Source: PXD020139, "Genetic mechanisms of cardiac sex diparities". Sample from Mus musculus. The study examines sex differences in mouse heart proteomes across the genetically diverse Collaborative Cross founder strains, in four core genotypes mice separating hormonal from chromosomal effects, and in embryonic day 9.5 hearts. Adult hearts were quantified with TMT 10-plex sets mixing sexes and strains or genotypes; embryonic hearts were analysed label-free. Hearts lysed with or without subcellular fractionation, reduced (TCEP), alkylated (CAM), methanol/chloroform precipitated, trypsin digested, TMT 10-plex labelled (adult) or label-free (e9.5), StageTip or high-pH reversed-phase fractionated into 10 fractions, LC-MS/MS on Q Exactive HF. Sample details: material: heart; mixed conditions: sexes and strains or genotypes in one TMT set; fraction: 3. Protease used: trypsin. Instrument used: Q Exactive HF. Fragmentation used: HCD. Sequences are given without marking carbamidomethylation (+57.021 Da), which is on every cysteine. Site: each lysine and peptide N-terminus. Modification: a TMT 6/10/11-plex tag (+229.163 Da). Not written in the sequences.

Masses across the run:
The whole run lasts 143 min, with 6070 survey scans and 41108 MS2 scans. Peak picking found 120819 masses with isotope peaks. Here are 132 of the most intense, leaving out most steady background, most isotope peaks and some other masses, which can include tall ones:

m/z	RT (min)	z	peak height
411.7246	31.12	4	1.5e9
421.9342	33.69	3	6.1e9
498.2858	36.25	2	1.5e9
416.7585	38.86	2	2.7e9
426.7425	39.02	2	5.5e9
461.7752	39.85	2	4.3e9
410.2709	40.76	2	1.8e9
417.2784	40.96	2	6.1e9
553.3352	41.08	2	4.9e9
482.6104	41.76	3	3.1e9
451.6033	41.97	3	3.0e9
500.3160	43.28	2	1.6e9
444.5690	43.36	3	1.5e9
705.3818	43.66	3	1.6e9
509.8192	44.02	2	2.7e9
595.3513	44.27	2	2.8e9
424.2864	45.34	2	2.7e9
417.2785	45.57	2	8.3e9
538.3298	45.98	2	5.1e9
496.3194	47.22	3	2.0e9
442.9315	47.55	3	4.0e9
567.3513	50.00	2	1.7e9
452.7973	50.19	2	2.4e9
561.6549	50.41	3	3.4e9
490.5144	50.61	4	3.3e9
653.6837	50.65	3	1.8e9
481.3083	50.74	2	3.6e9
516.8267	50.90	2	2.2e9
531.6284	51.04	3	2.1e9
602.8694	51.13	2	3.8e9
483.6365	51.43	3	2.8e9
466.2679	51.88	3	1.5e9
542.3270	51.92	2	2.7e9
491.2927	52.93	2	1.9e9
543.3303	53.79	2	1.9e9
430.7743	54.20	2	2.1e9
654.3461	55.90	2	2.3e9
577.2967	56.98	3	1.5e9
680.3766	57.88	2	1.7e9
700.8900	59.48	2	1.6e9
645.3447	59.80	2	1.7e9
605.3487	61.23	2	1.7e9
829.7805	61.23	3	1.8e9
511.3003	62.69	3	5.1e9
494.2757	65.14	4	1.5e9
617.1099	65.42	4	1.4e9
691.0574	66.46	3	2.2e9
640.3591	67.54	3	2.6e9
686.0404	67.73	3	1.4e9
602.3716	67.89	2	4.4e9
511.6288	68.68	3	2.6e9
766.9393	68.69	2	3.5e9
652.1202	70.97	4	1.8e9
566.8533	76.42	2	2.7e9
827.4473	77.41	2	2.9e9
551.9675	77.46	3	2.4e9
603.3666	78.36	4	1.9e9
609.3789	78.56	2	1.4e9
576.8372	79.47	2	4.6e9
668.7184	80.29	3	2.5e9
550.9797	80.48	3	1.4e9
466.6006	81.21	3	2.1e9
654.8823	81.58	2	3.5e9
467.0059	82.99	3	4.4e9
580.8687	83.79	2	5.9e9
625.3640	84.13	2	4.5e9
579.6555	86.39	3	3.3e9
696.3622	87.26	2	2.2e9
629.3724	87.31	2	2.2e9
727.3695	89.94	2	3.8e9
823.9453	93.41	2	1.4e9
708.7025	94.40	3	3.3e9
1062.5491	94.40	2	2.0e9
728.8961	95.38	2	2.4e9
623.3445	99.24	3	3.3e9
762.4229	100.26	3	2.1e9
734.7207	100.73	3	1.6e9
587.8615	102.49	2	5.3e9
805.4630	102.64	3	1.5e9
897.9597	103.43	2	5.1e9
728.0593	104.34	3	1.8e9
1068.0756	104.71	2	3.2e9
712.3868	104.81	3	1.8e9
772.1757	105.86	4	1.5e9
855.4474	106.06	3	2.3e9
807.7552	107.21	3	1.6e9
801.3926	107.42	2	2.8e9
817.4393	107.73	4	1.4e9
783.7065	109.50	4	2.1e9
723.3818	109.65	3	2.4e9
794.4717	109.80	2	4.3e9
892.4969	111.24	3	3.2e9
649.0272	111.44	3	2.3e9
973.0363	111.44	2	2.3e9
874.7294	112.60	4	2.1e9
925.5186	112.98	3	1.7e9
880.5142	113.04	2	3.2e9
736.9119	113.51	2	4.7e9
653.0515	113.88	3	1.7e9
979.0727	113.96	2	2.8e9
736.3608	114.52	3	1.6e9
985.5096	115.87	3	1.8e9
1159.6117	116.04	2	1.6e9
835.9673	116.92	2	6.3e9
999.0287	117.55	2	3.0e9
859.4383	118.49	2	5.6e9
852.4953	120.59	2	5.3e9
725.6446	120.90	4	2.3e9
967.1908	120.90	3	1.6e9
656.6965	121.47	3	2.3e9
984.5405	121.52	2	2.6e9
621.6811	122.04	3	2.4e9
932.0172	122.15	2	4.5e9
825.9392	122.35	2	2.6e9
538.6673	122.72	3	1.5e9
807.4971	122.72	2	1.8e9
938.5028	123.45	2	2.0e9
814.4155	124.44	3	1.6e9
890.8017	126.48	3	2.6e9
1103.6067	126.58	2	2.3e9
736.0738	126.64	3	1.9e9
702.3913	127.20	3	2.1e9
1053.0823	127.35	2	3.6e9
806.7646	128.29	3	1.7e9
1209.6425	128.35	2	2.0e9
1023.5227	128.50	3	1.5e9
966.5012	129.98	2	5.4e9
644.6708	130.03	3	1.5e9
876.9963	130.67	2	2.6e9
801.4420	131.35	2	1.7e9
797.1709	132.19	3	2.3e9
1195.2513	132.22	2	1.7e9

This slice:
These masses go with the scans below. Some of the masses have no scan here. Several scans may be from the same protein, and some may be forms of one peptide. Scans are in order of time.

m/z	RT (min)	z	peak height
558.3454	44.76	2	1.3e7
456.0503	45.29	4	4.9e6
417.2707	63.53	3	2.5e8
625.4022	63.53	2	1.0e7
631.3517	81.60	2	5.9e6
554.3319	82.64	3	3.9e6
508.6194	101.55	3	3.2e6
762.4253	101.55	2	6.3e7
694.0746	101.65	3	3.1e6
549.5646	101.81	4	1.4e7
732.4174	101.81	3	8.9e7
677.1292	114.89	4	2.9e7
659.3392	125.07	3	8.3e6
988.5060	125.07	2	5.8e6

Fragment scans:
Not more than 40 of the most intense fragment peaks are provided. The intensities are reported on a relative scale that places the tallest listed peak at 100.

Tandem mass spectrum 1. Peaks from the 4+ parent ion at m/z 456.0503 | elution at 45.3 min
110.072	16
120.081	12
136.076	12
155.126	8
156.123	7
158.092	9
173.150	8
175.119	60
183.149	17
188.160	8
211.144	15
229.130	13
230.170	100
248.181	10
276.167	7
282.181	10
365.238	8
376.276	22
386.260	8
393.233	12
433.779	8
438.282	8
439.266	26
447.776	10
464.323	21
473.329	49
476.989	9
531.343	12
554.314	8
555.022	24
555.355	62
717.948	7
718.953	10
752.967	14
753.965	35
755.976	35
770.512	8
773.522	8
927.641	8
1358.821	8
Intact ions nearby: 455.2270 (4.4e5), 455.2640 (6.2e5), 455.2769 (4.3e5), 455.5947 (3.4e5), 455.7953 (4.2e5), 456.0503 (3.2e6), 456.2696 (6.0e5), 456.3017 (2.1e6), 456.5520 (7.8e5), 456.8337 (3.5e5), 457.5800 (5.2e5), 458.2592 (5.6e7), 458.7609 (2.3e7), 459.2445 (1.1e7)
Peak assignments:
* 376.276 = y1 +K
* 473.329 = y2 +P
* 927.641 = y4 +PK
* 464.323 = y4^2
* 476.989 = y7^3 +SGK
* 393.233 = b1 +Y
* 447.776 = b4^2 +SGK
* 439.266 = b4-17^2
* 365.238 = a1
* 136.076 = Imm-Y
* 230.170 = whole tag
Best candidate: YSGKPKPK
Est. probability: 98%
Source protein: Titin (Ttn, A2ASS6)

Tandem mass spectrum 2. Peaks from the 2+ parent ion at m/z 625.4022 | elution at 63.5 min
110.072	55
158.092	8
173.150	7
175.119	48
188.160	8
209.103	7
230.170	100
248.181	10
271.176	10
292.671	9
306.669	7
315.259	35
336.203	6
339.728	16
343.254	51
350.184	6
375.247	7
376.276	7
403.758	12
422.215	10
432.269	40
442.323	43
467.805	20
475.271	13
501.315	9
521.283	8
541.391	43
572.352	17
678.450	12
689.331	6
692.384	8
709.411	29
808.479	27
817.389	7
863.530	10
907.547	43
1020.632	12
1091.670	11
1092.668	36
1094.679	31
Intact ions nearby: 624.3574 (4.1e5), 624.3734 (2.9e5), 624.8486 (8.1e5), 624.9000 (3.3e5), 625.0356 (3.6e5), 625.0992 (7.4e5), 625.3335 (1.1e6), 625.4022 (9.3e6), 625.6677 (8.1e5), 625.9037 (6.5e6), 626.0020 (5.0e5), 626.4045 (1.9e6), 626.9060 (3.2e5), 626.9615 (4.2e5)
Peak assignments:
* 175.119 = y1 +R
* 501.315 = y5
* 572.352 = y6 +A
* 709.411 = y7 +H
* 808.479 = y8 +V
* 907.547 = y9 +V
* 343.254 = b1 +I
* 442.323 = b2 +V
* 541.391 = b3 +V
* 678.450 = b4 +H
* 375.247 = b5^2 +A
* 403.758 = b6^2 +G
* 863.530 = b7 +G
* 432.269 = b7^2
* 158.092 = y1-17
* 271.176 = y2-17
* 692.384 = y7-17
* 315.259 = a1
* 209.103 = int HA
* 336.203 = int VVH
* 110.072 = Imm-H
* 230.170 = whole tag
Best candidate: IVVHAGGVIR
Est. probability: 99%
Source protein: Titin (Ttn, A2ASS6)

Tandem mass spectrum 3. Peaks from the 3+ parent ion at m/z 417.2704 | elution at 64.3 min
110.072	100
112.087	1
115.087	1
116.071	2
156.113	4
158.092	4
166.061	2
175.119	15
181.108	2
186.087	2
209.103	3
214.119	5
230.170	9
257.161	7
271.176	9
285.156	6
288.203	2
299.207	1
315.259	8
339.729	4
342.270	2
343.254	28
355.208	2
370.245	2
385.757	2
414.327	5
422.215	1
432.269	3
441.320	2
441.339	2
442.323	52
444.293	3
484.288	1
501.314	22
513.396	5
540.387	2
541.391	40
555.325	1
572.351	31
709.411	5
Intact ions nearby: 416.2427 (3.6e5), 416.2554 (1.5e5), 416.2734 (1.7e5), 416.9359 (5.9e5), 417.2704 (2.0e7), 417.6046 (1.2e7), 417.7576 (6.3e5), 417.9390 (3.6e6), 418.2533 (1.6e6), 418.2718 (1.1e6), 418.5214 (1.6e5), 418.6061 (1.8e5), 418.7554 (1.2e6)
Same neutral mass as scan 2, at another charge. Shared peaks include scan 2's b1, b2, b3, b7^2, y1, y5, y6 and y7.
Peak assignments:
* 175.119 = y1 +R
* 288.203 = y2 +I
* 444.293 = y4 +GV
* 501.314 = y5 +G
* 572.351 = y6 +A
* 709.411 = y7 +H
* 355.208 = y7^2
* 343.254 = b1 +I
* 442.323 = b2 +V
* 541.391 = b3 +V
* 339.729 = b4^2 +H
* 432.269 = b7^2 +AGG
* 158.092 = y1-17
* 271.176 = y2-17
* 370.245 = y3-17
* 484.288 = y5-17
* 555.325 = y6-17
* 315.259 = a1
* 414.327 = a2
* 513.396 = a3
* 181.108 = int HA-28
* 186.087 = int AGG
* 209.103 = int HA
* 214.119 = int GGV
* 285.156 = int AGGV
* 110.072 = Imm-H
* 112.087 = Imm-R-17
* 230.170 = whole tag
Best candidate: IVVHAGGVIR
Est. probability: 99%
Source protein: Titin (Ttn, A2ASS6)

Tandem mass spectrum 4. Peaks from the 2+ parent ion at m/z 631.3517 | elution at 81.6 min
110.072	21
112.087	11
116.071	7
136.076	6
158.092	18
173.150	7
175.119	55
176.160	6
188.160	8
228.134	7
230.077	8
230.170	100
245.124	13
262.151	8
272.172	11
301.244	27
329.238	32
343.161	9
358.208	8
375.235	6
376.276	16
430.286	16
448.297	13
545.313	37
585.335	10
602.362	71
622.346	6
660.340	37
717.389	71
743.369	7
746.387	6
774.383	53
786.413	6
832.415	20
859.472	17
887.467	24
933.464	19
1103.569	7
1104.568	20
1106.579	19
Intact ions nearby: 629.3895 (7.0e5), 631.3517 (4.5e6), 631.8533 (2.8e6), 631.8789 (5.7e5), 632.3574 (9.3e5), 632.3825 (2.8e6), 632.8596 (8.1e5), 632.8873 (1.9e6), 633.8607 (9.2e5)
Peak assignments:
* 175.119 = y1 +R
* 262.151 = y2 +S
* 375.235 = y3 +L
* 602.362 = y5 +NL
* 717.389 = y6 +D
* 832.415 = y7 +N(+0.98)
* 933.464 = y8 +T
* 329.238 = b1 +V
* 430.286 = b2 +T
* 545.313 = b3 +N(+0.98)
* 660.340 = b4 +D
* 774.383 = b5 +N
* 887.467 = b6 +L
* 158.092 = y1-17
* 245.124 = y2-17
* 358.208 = y3-17
* 585.335 = y5-17
* 301.244 = a1
* 746.387 = a5
* 859.472 = a6
* 622.346 = precursor-18^2
* 228.134 = int NL
* 230.077 = int DN
* 343.161 = int DNL
* 112.087 = Imm-R-17
* 230.170 = whole tag
Best candidate: VTN(+0.98)DNLLSR
Est. probability: 99%
Source protein: Titin (Ttn, A2ASS6)

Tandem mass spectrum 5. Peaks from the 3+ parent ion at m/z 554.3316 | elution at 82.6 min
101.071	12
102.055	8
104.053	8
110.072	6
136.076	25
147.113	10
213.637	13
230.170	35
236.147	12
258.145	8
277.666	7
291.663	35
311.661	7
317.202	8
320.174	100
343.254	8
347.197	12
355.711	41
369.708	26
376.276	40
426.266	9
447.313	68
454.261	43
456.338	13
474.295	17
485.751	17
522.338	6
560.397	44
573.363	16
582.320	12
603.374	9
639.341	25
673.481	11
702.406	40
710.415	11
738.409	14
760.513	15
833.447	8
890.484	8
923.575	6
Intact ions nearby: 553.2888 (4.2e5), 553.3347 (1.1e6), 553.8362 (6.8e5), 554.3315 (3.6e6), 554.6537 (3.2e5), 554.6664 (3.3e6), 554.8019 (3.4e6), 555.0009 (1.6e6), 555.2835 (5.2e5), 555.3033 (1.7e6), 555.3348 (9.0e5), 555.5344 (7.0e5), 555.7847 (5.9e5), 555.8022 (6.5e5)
Peak assignments:
* 376.276 = y1 +K
* 447.313 = y2 +A
* 560.397 = y3 +L
* 673.481 = y4 +L
* 760.513 = y5 +S
* 923.575 = y6 +Y
* 317.202 = b1 +S
* 454.261 = b2 +H
* 582.320 = b3 +Q
* 291.663 = b3^2
* 639.341 = b4 +G
* 320.174 = b4^2
* 738.409 = b5 +V
* 369.708 = b5^2
* 311.661 = b4-17^2
* 485.751 = b7-18^2
* 426.266 = a2
* 710.415 = a5
* 101.071 = Imm-Q
* 110.072 = Imm-H
* 136.076 = Imm-Y
* 230.170 = whole tag
Best candidate: SHQGVYSLLAK
Est. probability: 99%
Source protein: Titin (Ttn, A2ASS6)

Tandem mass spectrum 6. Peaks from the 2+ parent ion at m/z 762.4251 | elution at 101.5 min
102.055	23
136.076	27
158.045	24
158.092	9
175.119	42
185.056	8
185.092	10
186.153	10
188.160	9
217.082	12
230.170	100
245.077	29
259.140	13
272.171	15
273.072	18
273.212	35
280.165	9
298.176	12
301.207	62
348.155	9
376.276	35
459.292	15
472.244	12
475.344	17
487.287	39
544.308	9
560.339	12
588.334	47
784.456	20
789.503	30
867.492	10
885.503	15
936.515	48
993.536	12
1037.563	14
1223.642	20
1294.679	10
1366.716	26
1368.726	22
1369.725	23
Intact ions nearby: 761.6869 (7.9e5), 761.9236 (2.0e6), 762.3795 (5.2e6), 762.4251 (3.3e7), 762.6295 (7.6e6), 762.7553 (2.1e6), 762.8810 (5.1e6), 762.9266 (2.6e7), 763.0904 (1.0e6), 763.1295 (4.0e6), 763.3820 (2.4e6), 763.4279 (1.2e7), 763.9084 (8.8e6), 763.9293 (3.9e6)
Peak assignments:
* 175.119 = y1 +R
* 936.515 = y8
* 1037.563 = y9 +T
* 1223.642 = y10 +W
* 301.207 = b1 +A
* 487.287 = b2 +W
* 588.334 = b3 +T
* 784.456 = b5 +PV
* 885.503 = b6 +T
* 158.092 = y1-17
* 259.140 = y2-17
* 867.492 = b6-18
* 273.212 = a1
* 459.292 = a2
* 560.339 = a3
* 280.165 = int TPV-18
* 298.176 = int TPV
* 136.076 = Imm-Y
* 230.170 = whole tag
Best candidate: AWTPVTYTVTR
Est. probability: 99%
Source protein: Titin (Ttn, A2ASS6)

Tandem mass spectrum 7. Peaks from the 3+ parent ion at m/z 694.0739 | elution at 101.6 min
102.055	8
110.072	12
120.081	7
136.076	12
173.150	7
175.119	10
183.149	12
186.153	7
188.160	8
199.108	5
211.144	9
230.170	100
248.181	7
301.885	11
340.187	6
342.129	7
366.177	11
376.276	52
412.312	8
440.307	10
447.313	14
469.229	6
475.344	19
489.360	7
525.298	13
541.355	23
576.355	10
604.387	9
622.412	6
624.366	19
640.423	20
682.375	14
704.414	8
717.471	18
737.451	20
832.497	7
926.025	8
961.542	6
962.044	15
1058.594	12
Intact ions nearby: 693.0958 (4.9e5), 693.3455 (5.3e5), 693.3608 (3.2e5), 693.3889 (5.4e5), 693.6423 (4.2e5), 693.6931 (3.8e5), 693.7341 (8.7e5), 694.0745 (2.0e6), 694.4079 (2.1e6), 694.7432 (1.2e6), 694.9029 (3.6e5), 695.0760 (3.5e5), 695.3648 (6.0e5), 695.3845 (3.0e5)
Peak assignments:
* 376.276 = y1 +K
* 475.344 = y2 +V
* 604.387 = y3 +E
* 717.471 = y4 +L
* 832.497 = y5 +D
* 961.542 = y6 +E
* 1058.594 = y7 +P
* 440.307 = b2 +PI
* 541.355 = b3 +T
* 640.423 = b4 +V
* 682.375 = b10^2
* 622.412 = b4-18
* 412.312 = a2
* 342.129 = int PED
* 102.055 = Imm-E
* 230.170 = whole tag
Best candidate: PITVPERPEDLEVK
Est. probability: 99%
Source protein: Titin (Ttn, A2ASS6)

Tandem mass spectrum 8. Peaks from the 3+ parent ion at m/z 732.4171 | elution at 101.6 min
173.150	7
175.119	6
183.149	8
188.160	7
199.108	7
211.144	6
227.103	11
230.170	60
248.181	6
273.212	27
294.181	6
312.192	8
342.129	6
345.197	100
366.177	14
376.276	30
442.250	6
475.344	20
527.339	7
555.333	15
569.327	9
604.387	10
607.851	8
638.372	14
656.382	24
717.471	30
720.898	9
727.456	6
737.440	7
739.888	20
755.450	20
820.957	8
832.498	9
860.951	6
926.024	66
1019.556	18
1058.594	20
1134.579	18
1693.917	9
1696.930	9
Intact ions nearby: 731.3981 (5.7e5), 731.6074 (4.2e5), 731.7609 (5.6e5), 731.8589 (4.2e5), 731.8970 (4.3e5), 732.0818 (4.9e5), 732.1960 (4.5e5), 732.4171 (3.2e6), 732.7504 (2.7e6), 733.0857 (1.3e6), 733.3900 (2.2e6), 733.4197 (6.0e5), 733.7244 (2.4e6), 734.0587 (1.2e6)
Relative to scan 7, the neutral mass is about 115.03 Da heavier. Recurring here: scan 7's y1, y2, y3, y4, y5 and y7. Shifted by that mass, divided by the ion's charge: scan 7's b2 to 555.333 (b3 here), b3 to 656.382 (b4 here), b4 to 755.450 (b5 here), b10^2 to 739.888 (b11^2 here).
Peak assignments:
* 376.276 = y1 +K
* 475.344 = y2 +V
* 604.387 = y3 +E
* 717.471 = y4 +L
* 832.498 = y5 +D
* 1058.594 = y7 +PE
* 607.851 = y8^2 +R
* 720.898 = y10^2 +PE
* 820.957 = y12^2 +TV
* 926.024 = y14^2 +PI
* 345.197 = b1 +D
* 442.250 = b2 +P
* 555.333 = b3 +I
* 656.382 = b4 +T
* 755.450 = b5 +V
* 569.327 = b8^2 +PER
* 739.888 = b11^2 +PED
* 860.951 = b13^2 +LE
* 294.181 = y3-17^2
* 638.372 = b4-18
* 737.440 = b5-18
* 527.339 = a3
* 727.456 = a5
* 183.149 = int PI-28
* 199.108 = int PE-28
* 211.144 = int PI
* 227.103 = int PE
* 312.192 = int PIT
* 342.129 = int PED
* 230.170 = whole tag
Best candidate: DPITVPERPEDLEVK
Est. probability: 99%
Source protein: Titin (Ttn, A2ASS6)

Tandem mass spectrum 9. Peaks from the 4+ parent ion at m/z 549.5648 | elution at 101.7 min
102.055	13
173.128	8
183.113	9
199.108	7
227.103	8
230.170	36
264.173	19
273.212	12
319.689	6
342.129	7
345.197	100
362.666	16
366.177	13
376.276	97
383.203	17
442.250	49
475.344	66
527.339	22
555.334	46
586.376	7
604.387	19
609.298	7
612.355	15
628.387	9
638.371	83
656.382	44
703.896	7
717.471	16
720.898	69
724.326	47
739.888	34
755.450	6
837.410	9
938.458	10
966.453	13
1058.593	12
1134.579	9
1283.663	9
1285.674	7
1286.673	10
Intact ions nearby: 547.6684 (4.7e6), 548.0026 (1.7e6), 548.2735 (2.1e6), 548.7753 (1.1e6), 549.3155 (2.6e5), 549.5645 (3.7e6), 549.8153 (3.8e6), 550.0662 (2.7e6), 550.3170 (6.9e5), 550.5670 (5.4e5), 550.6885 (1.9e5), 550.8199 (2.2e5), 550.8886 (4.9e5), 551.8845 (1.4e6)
The same neutral mass as scan 8, at another charge and at about the same time. Shared peaks include scan 8's b5, b11^2, y1, y2, y3, y4, y7 and y10^2.
Peak assignments:
* 376.276 = y1 +K
* 475.344 = y2 +V
* 604.387 = y3 +E
* 717.471 = y4 +L
* 1058.593 = y7 +PED
* 720.898 = y10^2 +PER
* 345.197 = b1 +D
* 442.250 = b2 +P
* 555.334 = b3 +I
* 656.382 = b4 +T
* 755.450 = b5 +V
* 739.888 = b11^2
* 586.376 = y3-18
* 638.371 = b4-18
* 527.339 = a3
* 628.387 = a4
* 199.108 = int PE-28
* 227.103 = int PE
* 342.129 = int PED
* 383.203 = int PER
* 609.298 = int PERPE
* 724.326 = int PERPED
* 102.055 = Imm-E
* 230.170 = whole tag
Best candidate: DPITVPERPEDLEVK
Est. probability: 99%
Source protein: Titin (Ttn, A2ASS6)

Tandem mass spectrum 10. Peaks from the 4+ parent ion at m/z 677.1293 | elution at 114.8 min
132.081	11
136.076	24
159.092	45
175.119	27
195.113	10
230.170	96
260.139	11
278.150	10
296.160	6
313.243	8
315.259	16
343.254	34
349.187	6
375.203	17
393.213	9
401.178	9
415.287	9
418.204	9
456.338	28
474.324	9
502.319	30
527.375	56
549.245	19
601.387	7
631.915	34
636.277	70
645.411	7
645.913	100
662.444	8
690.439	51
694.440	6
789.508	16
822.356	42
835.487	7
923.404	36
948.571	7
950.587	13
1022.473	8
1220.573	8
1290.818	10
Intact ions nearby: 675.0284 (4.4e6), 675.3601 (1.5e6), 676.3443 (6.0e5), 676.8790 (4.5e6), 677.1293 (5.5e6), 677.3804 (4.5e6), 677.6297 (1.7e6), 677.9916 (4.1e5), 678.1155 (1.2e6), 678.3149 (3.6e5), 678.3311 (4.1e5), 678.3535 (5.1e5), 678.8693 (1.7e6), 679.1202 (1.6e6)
Peak assignments:
* 175.119 = y1 +R
* 418.204 = y3 +NE
* 549.245 = y4 +M
* 636.277 = y5 +S
* 822.356 = y6 +W
* 923.404 = y7 +T
* 1022.473 = y8 +V
* 1220.573 = y10 +PT
* 343.254 = b1 +I
* 456.338 = b2 +I
* 527.375 = b3 +A
* 690.439 = b4 +Y
* 789.508 = b5 +V
* 1290.818 = b8 +SGK
* 645.913 = b8^2
* 694.440 = b9^2 +P
* 401.178 = y3-17
* 315.259 = a1
* 662.444 = a4
* 195.113 = int PP
* 278.150 = int PPT-18
* 296.160 = int PPT
* 393.213 = int PPPT
* 415.287 = int GK
* 502.319 = int SGK
* 601.387 = int VSGK
* 136.076 = Imm-Y
* 159.092 = Imm-W
* 230.170 = whole tag
Best candidate: IIAYVSGKPPPTVTWSMNER at M+1
Est. probability: 99%
Source protein: Titin (Ttn, A2ASS6)

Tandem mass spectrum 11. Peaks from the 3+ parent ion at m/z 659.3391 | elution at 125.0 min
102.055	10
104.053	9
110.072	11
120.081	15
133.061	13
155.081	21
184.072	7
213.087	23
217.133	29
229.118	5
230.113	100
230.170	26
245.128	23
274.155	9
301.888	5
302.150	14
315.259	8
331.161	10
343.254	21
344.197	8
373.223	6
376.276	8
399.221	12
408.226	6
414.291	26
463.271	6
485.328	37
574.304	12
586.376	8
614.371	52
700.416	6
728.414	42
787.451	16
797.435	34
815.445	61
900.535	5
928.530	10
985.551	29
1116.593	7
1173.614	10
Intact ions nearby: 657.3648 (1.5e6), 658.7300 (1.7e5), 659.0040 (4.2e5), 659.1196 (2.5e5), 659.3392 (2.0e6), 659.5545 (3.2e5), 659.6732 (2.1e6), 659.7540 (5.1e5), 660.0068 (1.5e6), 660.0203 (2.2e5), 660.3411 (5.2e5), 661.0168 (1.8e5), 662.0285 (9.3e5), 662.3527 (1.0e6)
Peak assignments:
* 133.061 = y1 +N
* 230.113 = y2 +P
* 331.161 = y3 +T
* 343.254 = b1 +I
* 414.291 = b2 +A
* 485.328 = b3 +A
* 614.371 = b4 +E
* 728.414 = b5 +N
* 815.445 = b6 +S
* 928.530 = b7 +I
* 985.551 = b8 +G
* 1116.593 = b9 +M
* 1173.614 = b10 +G
* 213.087 = y2-17
* 797.435 = b6-18
* 315.259 = a1
* 586.376 = a4
* 700.416 = a5
* 787.451 = a6
* 900.535 = a7
* 155.081 = int GP
* 217.133 = int PF-28
* 229.118 = int VE
* 245.128 = int PF
* 302.150 = int GPF
* 344.197 = int PFV
* 102.055 = Imm-E
* 104.053 = Imm-M
* 120.081 = Imm-F
* 230.170 = whole tag
Best candidate: IAAENSIGMGPFVETPN
Est. probability: 99%
Source protein: Titin (Ttn, A2ASS6)

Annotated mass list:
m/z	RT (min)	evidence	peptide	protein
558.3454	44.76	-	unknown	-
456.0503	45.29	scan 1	YSGKPKPK	Ttn
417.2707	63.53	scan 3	IVVHAGGVIR	Ttn
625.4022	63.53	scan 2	IVVHAGGVIR	Ttn
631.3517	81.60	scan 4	VTN(+0.98)DNLLSR	Ttn
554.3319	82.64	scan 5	SHQGVYSLLAK	Ttn
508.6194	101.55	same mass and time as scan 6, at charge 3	AWTPVTYTVTR	Ttn
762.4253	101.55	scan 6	AWTPVTYTVTR	Ttn
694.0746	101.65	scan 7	PITVPERPEDLEVK	Ttn
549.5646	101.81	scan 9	DPITVPERPEDLEVK	Ttn
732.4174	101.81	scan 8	DPITVPERPEDLEVK	Ttn
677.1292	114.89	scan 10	IIAYVSGKPPPTVTWSMNER at M+1	Ttn
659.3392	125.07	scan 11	IAAENSIGMGPFVETPN	Ttn
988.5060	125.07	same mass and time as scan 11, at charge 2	IAAENSIGMGPFVETPN	Ttn

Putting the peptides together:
- Scans 1, 2, 3, 4, 5, 6, 7, 8, 9, 10 and 11: 9 peptides of Titin (Ttn, A2ASS6). These scans cover residues 18323-18352, 18377-18387, 18451-18461, 18479-18495, 18501-18515, 18555-18563 and 18631-18638 of its 35213 residues.